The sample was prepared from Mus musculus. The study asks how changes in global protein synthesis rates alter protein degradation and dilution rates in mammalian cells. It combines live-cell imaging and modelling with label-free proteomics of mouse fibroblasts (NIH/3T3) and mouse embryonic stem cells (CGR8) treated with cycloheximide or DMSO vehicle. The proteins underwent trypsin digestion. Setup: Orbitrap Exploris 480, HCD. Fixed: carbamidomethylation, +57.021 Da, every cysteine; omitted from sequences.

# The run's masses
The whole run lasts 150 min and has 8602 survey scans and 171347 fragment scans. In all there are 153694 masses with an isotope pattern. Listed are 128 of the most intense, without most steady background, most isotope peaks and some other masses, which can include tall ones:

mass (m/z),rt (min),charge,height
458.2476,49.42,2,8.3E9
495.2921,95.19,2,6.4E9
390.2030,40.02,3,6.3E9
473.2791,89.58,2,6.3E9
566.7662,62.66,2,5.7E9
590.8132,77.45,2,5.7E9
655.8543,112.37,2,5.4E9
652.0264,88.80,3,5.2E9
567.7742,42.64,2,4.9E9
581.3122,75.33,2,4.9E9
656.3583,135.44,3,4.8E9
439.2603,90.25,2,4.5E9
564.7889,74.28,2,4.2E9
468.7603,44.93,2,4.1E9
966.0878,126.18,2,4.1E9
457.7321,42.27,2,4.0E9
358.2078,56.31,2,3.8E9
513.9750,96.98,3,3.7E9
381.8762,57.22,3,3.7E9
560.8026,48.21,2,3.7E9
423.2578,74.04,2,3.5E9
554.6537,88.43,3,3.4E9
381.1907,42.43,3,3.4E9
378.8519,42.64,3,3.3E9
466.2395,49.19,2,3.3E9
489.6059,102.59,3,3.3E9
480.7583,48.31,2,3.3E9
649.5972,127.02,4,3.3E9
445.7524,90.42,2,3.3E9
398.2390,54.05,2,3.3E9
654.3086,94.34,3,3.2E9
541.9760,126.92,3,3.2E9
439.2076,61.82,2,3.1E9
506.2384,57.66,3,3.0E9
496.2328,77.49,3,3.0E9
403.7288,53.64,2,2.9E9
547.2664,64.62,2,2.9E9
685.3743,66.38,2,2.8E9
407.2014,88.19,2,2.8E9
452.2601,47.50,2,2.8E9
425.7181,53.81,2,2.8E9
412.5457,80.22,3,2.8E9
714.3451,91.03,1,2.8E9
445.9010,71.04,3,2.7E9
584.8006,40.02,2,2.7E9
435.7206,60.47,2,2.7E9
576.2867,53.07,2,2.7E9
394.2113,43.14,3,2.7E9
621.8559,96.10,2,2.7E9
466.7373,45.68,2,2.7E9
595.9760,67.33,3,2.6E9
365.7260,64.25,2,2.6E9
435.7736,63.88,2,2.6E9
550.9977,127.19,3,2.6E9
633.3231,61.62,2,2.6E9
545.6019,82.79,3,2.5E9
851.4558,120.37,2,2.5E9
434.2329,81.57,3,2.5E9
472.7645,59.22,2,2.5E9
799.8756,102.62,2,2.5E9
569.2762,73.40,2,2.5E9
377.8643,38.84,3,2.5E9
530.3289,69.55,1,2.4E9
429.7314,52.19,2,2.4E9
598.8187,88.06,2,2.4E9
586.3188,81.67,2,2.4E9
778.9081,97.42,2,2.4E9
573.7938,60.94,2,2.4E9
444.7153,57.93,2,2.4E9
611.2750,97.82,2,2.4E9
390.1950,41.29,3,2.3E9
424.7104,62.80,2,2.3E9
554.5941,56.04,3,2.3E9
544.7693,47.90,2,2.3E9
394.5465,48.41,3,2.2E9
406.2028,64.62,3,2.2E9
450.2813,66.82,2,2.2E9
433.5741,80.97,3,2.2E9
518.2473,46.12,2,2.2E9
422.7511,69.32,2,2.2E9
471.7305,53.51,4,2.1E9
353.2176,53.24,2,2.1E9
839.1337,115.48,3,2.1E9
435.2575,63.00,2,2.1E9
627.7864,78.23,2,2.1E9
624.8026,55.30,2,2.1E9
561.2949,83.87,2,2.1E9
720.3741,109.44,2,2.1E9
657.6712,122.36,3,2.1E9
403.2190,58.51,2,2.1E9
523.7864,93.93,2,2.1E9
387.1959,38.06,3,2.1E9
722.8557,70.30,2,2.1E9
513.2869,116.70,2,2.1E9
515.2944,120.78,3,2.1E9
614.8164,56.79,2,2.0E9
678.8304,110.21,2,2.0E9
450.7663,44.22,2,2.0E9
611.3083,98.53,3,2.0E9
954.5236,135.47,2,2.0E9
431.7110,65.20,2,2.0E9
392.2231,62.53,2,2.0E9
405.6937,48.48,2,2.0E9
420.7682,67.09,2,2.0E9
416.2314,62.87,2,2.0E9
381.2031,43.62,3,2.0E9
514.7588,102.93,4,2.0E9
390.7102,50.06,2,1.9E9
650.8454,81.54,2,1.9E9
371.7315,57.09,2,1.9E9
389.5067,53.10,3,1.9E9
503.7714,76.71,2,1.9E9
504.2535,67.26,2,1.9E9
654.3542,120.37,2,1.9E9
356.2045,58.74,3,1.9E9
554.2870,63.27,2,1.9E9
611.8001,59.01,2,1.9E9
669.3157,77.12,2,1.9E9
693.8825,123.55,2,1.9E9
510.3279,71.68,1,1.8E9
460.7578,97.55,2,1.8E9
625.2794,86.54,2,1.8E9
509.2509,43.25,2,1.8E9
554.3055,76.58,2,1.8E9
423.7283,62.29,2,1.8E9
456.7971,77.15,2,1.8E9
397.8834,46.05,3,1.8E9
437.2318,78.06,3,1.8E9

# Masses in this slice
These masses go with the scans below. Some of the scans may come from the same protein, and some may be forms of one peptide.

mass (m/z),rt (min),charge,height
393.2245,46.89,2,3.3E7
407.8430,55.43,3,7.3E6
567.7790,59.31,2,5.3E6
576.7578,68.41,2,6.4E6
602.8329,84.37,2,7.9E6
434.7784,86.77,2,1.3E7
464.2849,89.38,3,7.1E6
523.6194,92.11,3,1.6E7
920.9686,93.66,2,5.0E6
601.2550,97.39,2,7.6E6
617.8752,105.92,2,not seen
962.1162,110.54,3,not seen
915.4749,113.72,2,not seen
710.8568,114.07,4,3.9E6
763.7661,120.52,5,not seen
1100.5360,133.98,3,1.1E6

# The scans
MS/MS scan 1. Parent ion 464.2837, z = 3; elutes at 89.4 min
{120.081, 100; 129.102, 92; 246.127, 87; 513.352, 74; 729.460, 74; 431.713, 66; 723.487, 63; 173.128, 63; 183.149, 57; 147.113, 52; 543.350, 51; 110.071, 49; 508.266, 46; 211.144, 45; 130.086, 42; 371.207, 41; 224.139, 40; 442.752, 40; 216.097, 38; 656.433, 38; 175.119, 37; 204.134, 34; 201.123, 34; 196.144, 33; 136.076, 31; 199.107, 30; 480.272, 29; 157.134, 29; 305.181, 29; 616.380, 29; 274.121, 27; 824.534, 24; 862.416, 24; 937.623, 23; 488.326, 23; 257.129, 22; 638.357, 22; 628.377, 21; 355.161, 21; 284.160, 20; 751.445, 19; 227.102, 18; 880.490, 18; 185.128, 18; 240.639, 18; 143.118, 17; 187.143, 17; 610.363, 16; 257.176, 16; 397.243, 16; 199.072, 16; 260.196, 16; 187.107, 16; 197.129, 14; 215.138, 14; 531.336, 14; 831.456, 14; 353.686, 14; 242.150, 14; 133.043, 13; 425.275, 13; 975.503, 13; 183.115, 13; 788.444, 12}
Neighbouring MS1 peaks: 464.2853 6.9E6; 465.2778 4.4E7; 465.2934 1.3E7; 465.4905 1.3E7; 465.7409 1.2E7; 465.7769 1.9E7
Match: NEPLLTPIPLKR
Assignment confidence: good, 90%
Source protein: DNA polymerase alpha catalytic subunit (Pola1, P33609)
Ion assignments: {"y_1": 175.119, "y_4": 513.352, "y_4++": 257.176, "y_6": 723.487, "y_7": 824.534, "y_8": 937.623, "a_2": 216.097}

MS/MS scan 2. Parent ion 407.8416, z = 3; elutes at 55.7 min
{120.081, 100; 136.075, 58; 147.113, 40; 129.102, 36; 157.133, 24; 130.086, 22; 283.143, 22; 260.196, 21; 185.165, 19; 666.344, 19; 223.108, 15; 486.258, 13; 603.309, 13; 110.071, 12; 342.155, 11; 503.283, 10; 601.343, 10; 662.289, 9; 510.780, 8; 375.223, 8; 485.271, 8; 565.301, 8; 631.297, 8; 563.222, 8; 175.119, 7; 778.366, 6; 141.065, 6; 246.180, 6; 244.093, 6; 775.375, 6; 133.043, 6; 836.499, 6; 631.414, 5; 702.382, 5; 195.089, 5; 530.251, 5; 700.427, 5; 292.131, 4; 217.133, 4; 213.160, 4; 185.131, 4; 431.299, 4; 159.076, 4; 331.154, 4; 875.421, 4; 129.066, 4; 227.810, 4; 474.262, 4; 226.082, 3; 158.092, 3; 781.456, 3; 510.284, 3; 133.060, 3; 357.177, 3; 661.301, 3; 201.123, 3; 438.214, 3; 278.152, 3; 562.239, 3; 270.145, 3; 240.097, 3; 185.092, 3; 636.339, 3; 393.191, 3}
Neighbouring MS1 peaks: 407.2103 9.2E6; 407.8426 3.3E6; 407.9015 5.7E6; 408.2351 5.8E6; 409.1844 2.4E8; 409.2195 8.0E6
Match: ADCPFTHMSR
Assignment confidence: firm, 99%
Source protein: Zinc finger CCCH domain-containing protein 14 (Zc3h14, Q8BJ05)
Ion assignments: {"y_1": 175.119, "y_3": 393.191, "y_4": 530.251, "y_5": 631.297, "y_6": 778.366, "y_7": 875.421, "y_7++": 438.214, "y_1-NH3": 158.092, "a_2": 159.076, "imm. H": 110.071, "imm. F": 120.081, "imm. C(cam)": 133.043}

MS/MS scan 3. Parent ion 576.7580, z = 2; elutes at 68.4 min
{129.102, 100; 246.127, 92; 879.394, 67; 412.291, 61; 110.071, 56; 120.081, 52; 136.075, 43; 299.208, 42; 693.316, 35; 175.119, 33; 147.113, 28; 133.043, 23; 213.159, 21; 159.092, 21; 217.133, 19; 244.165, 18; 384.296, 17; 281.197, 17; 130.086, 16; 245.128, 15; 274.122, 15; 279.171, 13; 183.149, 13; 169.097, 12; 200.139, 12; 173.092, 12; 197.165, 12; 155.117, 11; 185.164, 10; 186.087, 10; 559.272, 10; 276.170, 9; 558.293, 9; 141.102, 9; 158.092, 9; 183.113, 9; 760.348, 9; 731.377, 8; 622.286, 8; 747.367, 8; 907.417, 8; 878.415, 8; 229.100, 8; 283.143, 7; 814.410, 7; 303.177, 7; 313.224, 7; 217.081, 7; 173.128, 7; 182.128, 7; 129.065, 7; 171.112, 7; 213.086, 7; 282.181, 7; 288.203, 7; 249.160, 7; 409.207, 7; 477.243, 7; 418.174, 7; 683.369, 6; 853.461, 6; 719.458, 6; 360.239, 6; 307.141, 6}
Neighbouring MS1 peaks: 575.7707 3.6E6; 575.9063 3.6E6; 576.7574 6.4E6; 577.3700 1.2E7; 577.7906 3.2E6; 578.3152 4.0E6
Match: CLWDTQSSR
Assignment confidence: firm, 99%
Source protein: Attractin (Atrn, Q9WU60)
Ion assignments: {"y_1": 175.119, "y_4": 477.243, "y_6": 693.316, "y_7": 879.394, "b_2": 274.122, "y_1-NH3": 158.092, "a_1": 133.043, "a_2": 246.127, "imm. W": 159.092}

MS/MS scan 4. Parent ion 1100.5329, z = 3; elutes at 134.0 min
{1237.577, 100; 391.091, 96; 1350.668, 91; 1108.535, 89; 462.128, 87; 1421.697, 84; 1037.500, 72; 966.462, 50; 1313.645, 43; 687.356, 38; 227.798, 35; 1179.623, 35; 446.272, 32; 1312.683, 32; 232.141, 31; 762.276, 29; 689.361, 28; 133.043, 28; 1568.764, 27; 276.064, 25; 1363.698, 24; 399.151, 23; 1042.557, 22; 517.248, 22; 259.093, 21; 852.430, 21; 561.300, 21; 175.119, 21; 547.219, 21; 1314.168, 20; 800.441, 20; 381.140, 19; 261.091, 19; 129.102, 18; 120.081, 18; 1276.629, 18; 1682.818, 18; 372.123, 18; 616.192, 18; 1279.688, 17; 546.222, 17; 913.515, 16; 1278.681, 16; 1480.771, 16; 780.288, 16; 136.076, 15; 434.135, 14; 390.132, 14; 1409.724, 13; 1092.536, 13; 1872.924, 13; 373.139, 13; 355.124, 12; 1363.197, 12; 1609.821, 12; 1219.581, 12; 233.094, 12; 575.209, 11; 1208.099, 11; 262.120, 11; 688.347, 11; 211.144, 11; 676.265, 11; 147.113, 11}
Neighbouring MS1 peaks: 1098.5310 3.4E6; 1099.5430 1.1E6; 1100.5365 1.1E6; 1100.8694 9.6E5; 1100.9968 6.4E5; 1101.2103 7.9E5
Match: CDDAITPLLNQWTYQAMVHELLGINNNR
Assignment confidence: firm, 99%
Source protein: Vacuolar protein sorting-associated protein 45 (Vps45, P97390)
Ion assignments: {"y_1": 175.119, "y_4": 517.248, "y_6": 687.356, "y_7": 800.441, "y_8": 913.515, "y_9": 1042.557, "y_10": 1179.623, "y_11": 1278.681, "y_12": 1409.724, "y_13": 1480.771, "y_16": 1872.924, "y_22++": 1312.683, "y_23++": 1363.197, "b_2": 276.064, "b_3": 391.091, "b_4": 462.128, "b_5": 575.209, "b_6": 676.265, "a_1": 133.043, "a_4": 434.135, "a_5": 547.219, "imm. Y": 136.076, "y_11 M+1": 1279.688, "y_23++ M+1": 1363.698}

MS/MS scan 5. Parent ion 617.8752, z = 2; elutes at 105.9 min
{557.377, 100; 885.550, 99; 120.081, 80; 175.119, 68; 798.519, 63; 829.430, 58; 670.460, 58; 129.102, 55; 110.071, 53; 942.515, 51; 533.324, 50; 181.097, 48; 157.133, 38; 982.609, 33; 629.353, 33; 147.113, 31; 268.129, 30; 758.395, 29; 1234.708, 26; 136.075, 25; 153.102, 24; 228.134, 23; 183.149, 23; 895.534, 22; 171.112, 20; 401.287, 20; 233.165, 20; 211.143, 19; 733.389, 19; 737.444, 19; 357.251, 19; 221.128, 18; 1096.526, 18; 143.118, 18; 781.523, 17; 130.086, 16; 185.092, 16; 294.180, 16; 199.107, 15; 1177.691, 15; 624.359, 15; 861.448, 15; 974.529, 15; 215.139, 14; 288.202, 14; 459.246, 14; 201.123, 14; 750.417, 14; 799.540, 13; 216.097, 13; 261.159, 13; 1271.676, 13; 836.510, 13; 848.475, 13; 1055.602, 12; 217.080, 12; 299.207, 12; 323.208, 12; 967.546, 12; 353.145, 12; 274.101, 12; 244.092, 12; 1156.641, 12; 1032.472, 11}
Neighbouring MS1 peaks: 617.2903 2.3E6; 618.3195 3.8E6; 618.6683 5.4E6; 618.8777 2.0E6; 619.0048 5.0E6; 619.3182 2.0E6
Match: NEPLLTPIPLK
Assignment confidence: tentative, 50%
Source protein: DNA polymerase alpha catalytic subunit (Pola1, P33609), if the peptide is right
Ion assignments: {"y_1": 147.113, "y_3": 357.251, "y_7": 781.523, "b_2": 244.092, "y_1-H2O": 129.102, "y_1-NH3": 130.086, "a_2": 216.097}
Probable co-eluting peptide: IGGVQQDTILAEGLHFR [z=3] - b_2 171.112, y_1 175.119, b_3 228.134, y_3 459.246, y_5 629.353, y_6 758.395, y_7 829.430, y_8 942.515, y_9 1055.602, y_10 1156.641, y_11 1271.676

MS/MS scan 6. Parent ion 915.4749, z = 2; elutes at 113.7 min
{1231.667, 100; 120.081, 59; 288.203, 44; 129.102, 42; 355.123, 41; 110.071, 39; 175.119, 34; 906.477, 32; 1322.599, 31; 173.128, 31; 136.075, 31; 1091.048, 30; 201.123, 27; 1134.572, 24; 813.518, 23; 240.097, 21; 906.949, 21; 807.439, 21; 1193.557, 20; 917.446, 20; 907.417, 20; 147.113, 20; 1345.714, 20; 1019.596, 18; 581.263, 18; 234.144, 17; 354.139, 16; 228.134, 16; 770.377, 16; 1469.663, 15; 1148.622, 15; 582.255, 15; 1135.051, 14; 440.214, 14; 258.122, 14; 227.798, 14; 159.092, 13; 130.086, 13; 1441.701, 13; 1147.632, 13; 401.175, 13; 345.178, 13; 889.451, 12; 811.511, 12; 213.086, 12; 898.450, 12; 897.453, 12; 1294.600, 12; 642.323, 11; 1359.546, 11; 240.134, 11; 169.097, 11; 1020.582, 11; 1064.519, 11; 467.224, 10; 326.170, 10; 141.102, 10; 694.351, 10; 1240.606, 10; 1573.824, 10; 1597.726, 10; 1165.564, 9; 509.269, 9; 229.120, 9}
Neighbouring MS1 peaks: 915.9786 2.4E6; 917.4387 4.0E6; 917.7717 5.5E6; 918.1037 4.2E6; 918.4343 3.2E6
Match: QQDLNPDLVLQYDIR
Assignment confidence: firm, 99%
Source protein: DNA polymerase alpha catalytic subunit (Pola1, P33609)
Ion assignments: {"y_1": 175.119, "y_2": 288.203, "y_5": 694.351, "y_6": 807.439, "y_8": 1019.596, "y_10": 1231.667, "y_11": 1345.714, "y_13": 1573.824, "b_2-NH3": 240.097, "b_3-H2O": 354.139, "b_3-NH3": 355.123, "b_4-H2O": 467.224, "b_5-H2O": 581.263, "b_5-NH3": 582.255, "b_8-NH3": 907.417, "parent-H2O++": 906.477, "parent-NH3++": 906.949, "PDL internal": 326.170, "DLNP internal": 440.214, "imm. Y": 136.075}

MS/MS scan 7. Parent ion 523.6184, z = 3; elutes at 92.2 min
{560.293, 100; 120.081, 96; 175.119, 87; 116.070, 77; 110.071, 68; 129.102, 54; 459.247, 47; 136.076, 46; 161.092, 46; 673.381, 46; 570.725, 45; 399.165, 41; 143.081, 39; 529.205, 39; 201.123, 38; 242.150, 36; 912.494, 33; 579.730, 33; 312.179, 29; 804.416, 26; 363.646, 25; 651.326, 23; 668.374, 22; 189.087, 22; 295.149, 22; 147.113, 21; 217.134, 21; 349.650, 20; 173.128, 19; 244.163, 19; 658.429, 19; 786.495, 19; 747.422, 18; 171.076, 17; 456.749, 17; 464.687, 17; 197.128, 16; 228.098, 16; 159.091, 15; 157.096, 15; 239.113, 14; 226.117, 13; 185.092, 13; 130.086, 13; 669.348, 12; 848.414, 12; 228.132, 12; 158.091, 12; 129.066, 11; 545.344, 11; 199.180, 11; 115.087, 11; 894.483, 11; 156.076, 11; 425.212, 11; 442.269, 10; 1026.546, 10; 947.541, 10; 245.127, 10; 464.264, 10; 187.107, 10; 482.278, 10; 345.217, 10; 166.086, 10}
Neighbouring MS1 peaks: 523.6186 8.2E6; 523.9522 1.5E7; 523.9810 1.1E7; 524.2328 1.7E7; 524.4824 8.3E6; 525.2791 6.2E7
Match: STGALLNPFSVHTPK
Assignment confidence: firm, 99%
Source protein: DNA polymerase alpha catalytic subunit (Pola1, P33609)
Ion assignments: {"y_1": 147.113, "y_2": 244.163, "y_3": 345.217, "y_4": 482.278, "y_6": 668.374, "y_8": 912.494, "y_8++": 456.749, "y_9": 1026.546, "b_2": 189.087, "y_1-H2O": 129.102, "y_1-NH3": 130.086, "y_4-H2O": 464.264, "y_8-H2O": 894.483, "b_2-H2O": 171.076, "b_3-H2O": 228.098, "a_2": 161.092, "GAL internal": 242.150, "SVHT internal": 425.212, "imm. H": 110.071, "imm. F": 120.081}
Probable co-eluting peptide: PSQM(ox)EHAMETMMLTFHR [z=4] - y_1 175.119, b_2 185.092, y_2 312.179, y_3 459.247, y_4 560.293, y_5 673.381, y_6 804.416

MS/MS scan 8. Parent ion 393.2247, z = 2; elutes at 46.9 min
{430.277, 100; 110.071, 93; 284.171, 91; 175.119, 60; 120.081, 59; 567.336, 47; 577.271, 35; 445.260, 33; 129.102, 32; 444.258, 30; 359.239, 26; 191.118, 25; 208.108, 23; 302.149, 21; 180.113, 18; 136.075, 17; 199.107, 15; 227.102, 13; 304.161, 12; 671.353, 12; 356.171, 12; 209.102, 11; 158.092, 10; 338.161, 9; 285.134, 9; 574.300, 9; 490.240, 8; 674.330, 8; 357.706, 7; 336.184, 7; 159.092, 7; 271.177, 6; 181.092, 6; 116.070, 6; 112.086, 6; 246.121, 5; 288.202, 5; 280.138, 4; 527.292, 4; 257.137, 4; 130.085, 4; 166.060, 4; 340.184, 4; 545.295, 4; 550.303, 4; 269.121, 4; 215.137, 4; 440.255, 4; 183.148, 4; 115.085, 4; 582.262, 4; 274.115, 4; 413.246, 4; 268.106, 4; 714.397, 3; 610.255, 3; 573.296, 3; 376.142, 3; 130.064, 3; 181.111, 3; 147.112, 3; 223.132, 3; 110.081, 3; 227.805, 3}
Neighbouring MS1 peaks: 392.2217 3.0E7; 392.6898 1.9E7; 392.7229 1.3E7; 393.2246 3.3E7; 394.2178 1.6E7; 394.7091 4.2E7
Match: AFHAALR
Assignment confidence: firm, 99%
Source protein: Actin-related protein 2/3 complex subunit 5-like protein (Arpc5l, Q9D898)
Ion assignments: {"y_1": 175.119, "y_2": 288.202, "y_3": 359.239, "y_4": 430.277, "y_5": 567.336, "y_5++": 284.171, "y_6": 714.397, "y_6++": 357.706, "b_3": 356.171, "y_1-NH3": 158.092, "y_2-NH3": 271.177, "y_4-NH3": 413.246, "b_3-H2O": 338.161, "a_2": 191.118, "HA internal": 209.102, "HAA internal": 280.138, "FH internal": 285.134, "imm. H": 110.071, "imm. R-NH3": 112.086, "imm. F": 120.081}

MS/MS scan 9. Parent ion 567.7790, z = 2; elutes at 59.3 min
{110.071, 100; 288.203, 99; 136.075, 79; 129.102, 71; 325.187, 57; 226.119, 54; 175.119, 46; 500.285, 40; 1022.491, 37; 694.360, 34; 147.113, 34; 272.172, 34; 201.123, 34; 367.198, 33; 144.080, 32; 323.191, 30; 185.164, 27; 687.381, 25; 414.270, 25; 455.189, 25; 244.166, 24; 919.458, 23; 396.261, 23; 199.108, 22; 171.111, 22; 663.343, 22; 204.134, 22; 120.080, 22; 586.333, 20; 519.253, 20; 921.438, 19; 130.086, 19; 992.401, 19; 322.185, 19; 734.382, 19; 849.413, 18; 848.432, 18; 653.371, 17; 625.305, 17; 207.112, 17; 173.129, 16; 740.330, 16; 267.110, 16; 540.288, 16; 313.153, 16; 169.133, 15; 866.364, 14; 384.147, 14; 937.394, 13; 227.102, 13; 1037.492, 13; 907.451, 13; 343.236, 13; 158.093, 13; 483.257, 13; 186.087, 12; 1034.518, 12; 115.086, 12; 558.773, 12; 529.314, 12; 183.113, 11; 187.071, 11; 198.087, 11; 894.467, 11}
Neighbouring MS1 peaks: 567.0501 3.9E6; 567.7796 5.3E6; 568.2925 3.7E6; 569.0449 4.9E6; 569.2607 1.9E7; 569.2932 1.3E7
Match: QSANAYPDLR
Assignment confidence: firm, 99%
Source protein: Vitamin K-dependent protein S (Pros1, Q08761)
Ion assignments: {"y_1": 175.119, "y_2": 288.203, "y_4": 500.285, "y_5": 663.343, "y_6": 734.382, "y_7": 848.432, "y_8": 919.458, "y_1-NH3": 158.093, "y_4-NH3": 483.257, "b_2-H2O": 198.087, "b_4-NH3": 384.147, "b_5-NH3": 455.189, "parent-H2O++": 558.773, "imm. Y": 136.075}

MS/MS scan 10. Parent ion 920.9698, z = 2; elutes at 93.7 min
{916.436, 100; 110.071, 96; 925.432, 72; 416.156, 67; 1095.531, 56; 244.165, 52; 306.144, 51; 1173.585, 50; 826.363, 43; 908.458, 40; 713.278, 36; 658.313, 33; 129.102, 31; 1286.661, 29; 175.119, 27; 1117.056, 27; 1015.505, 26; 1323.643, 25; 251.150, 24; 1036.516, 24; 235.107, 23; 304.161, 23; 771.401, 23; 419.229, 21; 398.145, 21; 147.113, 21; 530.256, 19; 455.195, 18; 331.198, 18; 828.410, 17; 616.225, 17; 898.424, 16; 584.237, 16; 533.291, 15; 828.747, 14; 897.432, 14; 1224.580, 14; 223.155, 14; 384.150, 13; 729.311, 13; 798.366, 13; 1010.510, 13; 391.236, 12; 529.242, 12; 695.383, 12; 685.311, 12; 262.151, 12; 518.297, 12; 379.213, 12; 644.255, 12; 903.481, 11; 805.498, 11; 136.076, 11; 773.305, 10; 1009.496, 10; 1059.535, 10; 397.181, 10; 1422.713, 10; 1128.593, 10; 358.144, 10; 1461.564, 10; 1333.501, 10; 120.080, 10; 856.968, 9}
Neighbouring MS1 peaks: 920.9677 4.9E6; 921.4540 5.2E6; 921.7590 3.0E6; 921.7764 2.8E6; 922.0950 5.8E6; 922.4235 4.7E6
Match: YAALVVEPTSDGNYITK
Assignment confidence: firm, 99%
Source protein: DNA polymerase alpha catalytic subunit (Pola1, P33609)
Ion assignments: {"y_1": 147.113, "y_8": 897.432, "y_10": 1095.531, "y_11": 1224.580, "y_12": 1323.643, "y_13": 1422.713, "b_2": 235.107, "b_3": 306.144, "b_4": 419.229, "b_5": 518.297, "y_1-H2O": 129.102, "a_4": 391.236, "imm. Y": 136.076}

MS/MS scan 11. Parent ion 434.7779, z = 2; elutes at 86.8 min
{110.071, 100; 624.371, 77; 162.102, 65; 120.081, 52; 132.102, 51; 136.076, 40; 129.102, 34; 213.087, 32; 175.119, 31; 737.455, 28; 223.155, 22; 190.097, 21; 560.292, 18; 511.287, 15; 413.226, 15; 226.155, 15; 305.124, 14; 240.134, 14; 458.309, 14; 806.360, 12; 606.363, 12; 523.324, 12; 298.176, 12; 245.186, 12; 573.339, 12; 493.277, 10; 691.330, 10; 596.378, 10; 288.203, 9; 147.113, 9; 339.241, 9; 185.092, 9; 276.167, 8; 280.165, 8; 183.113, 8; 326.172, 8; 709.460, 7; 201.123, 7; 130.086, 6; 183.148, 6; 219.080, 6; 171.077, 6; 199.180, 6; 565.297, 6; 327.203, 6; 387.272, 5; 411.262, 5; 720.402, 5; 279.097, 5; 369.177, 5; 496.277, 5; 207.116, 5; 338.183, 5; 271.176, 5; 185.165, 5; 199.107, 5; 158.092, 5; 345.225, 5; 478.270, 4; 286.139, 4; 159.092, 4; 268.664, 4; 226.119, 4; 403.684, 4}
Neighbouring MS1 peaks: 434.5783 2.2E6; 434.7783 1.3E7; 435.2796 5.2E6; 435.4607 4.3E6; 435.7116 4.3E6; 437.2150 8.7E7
Match: KPTPSLLI
Assignment confidence: firm, 99%
Source protein: Nuclear inhibitor of protein phosphatase 1 (Ppp1r8, Q8R3G1)
Ion assignments: {"y_1": 132.102, "y_2": 245.186, "b_2": 226.155, "b_3": 327.203, "b_5": 511.287, "b_6": 624.371, "b_7": 737.455, "b_5-H2O": 493.277, "b_6-H2O": 606.363, "a_6": 596.378, "a_7": 709.460, "PSL-H2O internal": 280.165, "TPS internal": 286.139, "PSL internal": 298.176, "PSLL internal": 411.262, "PTPSL internal": 496.277}
Probable co-eluting peptide: EKEVGNLYDMFHTR [z=4] - y_1 175.119, y_2 276.167, y_3 413.226, y_4 560.292, y_5 691.330, y_6 806.360

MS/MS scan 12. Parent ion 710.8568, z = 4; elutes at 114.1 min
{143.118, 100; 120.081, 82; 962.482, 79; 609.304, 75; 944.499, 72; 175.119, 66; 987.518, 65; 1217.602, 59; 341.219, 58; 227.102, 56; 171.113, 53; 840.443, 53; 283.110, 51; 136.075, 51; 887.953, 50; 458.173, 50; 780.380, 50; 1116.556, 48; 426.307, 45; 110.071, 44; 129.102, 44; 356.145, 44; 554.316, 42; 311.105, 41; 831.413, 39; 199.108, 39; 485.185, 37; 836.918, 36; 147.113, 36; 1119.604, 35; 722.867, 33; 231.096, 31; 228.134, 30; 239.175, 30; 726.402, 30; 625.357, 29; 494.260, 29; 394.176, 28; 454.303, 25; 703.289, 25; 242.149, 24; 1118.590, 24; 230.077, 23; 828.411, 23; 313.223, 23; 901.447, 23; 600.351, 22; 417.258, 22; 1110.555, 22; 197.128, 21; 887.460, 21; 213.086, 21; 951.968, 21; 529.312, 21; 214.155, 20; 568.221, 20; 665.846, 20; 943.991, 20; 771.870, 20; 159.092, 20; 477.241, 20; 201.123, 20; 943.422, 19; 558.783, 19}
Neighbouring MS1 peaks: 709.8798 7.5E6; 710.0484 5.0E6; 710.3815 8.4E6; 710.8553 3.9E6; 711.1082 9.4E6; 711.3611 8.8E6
Match: GLLGLPEEETELDNLTEFNTAHNKR
Assignment confidence: firm, 99%
Source protein: Nuclear inhibitor of protein phosphatase 1 (Ppp1r8, Q8R3G1)
Ion assignments: {"y_1": 175.119, "y_3": 417.258, "y_4": 554.316, "y_5": 625.357, "y_6": 726.402, "y_7": 840.443, "y_8": 987.518, "y_8++": 494.260, "y_9": 1116.556, "y_9++": 558.783, "y_10": 1217.602, "y_10++": 609.304, "y_11++": 665.846, "y_12++": 722.867, "y_13++": 780.380, "y_14++": 836.918, "y_15++": 901.447, "y_16++": 951.968, "b_2": 171.113, "b_4": 341.219, "b_5": 454.303, "y_13-NH3++": 771.870, "y_14-NH3++": 828.411, "a_2": 143.118, "a_4": 313.223, "a_5": 426.307, "PE-CO internal": 199.108, "ET-H2O internal": 213.086, "PE internal": 227.102, "NL internal": 228.134, "DN internal": 230.077, "ET internal": 231.096, "PEE internal": 356.145, "PEEE internal": 485.185, "imm. H": 110.071, "imm. F": 120.081}

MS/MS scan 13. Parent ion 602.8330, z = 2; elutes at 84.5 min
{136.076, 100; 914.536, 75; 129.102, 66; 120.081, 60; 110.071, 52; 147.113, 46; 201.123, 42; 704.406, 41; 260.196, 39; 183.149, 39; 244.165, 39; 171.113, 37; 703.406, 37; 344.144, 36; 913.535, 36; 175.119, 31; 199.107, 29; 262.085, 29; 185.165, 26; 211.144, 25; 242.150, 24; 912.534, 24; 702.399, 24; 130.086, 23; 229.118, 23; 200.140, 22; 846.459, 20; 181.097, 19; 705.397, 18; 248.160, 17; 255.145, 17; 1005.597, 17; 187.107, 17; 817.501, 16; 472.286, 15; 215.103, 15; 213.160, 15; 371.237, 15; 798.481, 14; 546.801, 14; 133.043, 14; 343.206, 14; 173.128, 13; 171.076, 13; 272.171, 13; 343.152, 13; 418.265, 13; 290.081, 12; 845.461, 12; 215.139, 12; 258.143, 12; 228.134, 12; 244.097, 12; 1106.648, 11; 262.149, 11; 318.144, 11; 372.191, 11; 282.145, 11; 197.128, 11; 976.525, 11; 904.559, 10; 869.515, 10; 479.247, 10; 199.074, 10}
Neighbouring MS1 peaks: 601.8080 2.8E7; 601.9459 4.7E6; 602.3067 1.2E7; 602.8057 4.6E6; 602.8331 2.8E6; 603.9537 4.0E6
Match: ATYAGGLVLDPK
Assignment confidence: firm, 99%
Source protein: DNA polymerase alpha catalytic subunit (Pola1, P33609)
Ion assignments: {"y_1": 147.113, "y_2": 244.165, "y_4": 472.286, "y_8": 798.481, "y_9": 869.515, "b_9": 846.459, "y_1-H2O": 129.102, "y_1-NH3": 130.086, "b_3-H2O": 318.144, "imm. Y": 136.076}

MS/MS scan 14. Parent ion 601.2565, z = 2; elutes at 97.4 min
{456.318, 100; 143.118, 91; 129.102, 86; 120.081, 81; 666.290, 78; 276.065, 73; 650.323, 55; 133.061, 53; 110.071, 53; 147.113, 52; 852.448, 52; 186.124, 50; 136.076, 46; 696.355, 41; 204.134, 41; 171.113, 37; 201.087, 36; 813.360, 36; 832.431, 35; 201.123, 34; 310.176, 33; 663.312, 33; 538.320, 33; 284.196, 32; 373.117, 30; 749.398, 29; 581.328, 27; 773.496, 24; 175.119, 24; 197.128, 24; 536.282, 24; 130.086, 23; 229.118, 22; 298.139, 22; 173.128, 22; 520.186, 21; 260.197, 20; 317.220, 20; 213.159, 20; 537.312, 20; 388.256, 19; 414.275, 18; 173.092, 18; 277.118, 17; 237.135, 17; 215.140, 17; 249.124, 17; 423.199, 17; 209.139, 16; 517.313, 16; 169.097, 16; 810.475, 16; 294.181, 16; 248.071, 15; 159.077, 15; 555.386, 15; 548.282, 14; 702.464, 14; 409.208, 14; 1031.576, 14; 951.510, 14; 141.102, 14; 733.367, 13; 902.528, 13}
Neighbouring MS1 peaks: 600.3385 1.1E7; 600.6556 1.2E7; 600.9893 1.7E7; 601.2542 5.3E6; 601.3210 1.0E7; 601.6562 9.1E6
Match: DCIFPCDFK
Assignment confidence: firm, 99%
Source protein: DNA polymerase alpha catalytic subunit (Pola1, P33609)
Ion assignments: {"y_1": 147.113, "y_2": 294.181, "y_3": 409.208, "y_5": 666.290, "y_6": 813.360, "b_2": 276.065, "y_1-H2O": 129.102, "y_1-NH3": 130.086, "a_2": 248.071, "imm. F": 120.081}

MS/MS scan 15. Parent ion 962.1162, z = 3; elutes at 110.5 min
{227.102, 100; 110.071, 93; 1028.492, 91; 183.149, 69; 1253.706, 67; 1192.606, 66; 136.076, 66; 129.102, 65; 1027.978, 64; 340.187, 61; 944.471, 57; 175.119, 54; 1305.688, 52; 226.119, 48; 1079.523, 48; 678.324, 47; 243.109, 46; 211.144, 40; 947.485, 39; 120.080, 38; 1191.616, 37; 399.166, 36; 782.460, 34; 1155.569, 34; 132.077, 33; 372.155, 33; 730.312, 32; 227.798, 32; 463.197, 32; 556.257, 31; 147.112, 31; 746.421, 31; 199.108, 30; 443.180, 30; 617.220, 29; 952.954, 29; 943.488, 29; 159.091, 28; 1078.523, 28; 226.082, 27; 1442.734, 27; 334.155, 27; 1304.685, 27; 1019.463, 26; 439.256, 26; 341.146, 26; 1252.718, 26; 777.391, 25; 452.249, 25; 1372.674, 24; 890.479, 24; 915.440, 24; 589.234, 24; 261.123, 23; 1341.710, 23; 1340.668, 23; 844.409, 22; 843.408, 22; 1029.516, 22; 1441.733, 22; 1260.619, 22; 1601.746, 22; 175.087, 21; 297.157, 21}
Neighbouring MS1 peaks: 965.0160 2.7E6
Match: NQECIALPENICGNGWHLVGNSCLK selected as M+1
Assignment confidence: good, 90%
Source protein: Attractin (Atrn, Q9WU60)
Ion assignments: {"y_1": 147.112, "y_6": 678.324, "y_7": 777.391, "y_8": 890.479, "y_14": 1601.746, "y_18++": 1027.978, "b_2": 243.109, "b_3": 372.155, "y_1-H2O": 129.102, "y_18-NH3++": 1019.463, "b_2-NH3": 226.082, "imm. H": 110.071, "imm. W": 159.091}

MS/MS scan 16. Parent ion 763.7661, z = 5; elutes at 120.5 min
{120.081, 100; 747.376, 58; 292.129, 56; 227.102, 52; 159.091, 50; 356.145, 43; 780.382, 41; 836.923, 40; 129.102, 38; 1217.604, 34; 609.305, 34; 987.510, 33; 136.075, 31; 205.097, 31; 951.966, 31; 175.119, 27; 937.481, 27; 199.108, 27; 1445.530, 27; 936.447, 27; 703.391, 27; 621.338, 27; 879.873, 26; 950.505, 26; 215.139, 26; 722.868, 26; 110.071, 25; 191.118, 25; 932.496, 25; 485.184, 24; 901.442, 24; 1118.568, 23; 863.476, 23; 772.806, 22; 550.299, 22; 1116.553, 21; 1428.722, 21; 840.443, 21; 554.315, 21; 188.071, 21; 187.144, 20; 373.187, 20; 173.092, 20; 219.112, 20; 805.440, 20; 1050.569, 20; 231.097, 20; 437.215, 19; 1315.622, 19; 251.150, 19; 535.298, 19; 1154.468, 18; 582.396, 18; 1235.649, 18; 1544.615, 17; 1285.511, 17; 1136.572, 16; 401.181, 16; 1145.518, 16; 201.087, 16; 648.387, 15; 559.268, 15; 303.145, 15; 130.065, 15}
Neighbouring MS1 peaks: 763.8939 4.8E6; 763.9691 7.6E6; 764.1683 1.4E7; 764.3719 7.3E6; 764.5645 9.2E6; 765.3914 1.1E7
Relative to scan 12, the neutral mass is about 974.40 Da heavier. The peaks in common include scan 12's y_9, y_10, y_10++, y_12++, y_13++, y_14++, y_15++ and y_16++. Shifted by that mass: that scan's b_2 to 1145.518 (b_11 here), b_4 to 1315.622 (b_13 here).
Match: MGGEDDELKGLLGLPEEETELDNLTEFNTAHNKR
Assignment confidence: good, 90%
Source protein: Nuclear inhibitor of protein phosphatase 1 (Ppp1r8, Q8R3G1)
Ion assignments: {"y_1": 175.119, "y_4": 554.315, "y_7": 840.443, "y_8": 987.510, "y_9": 1116.553, "y_10": 1217.604, "y_10++": 609.305, "y_12++": 722.868, "y_13++": 780.382, "y_14++": 836.923, "y_15++": 901.442, "y_16++": 951.966, "b_11": 1145.518, "b_13": 1315.622, "PEE internal": 356.145, "PEEE internal": 485.184, "imm. H": 110.071, "imm. F": 120.081}

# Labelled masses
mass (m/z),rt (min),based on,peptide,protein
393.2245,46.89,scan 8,AFHAALR,Arpc5l
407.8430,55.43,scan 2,ADCPFTHMSR,Zc3h14
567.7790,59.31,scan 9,QSANAYPDLR,Pros1
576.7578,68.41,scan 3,CLWDTQSSR,Atrn
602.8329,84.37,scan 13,ATYAGGLVLDPK,Pola1
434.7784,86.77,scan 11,KPTPSLLI,Ppp1r8
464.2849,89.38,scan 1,NEPLLTPIPLKR,Pola1
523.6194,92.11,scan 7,STGALLNPFSVHTPK,Pola1
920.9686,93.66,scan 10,YAALVVEPTSDGNYITK,Pola1
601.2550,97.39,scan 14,DCIFPCDFK,Pola1
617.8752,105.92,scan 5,NEPLLTPIPLK (only a guess),"Pola1, if the peptide is right"
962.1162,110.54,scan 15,NQECIALPENICGNGWHLVGNSCLK selected as M+1,Atrn
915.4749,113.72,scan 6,QQDLNPDLVLQYDIR,Pola1
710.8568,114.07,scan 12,GLLGLPEEETELDNLTEFNTAHNKR,Ppp1r8
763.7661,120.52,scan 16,MGGEDDELKGLLGLPEEETELDNLTEFNTAHNKR,Ppp1r8
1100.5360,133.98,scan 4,CDDAITPLLNQWTYQAMVHELLGINNNR,Vps45

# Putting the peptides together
- Scans 1, 6, 7, 10, 13 and 14: 6 peptides of DNA polymerase alpha catalytic subunit (Pola1, P33609). These scans cover residues 192-206, 220-231, 595-603, 841-852, 935-949 and 1059-1075 of its 1465 residues. Scan 5 may belong here too.
- Scans 3 and 15: 2 peptides of Attractin (Atrn, Q9WU60). These scans cover residues 665-673 and 776-800 of its 1428 residues.
- Scans 11, 12 and 16: 3 peptides of Nuclear inhibitor of protein phosphatase 1 (Ppp1r8, Q8R3G1). These scans cover residues 143-176 and 344-351 of its 351 residues.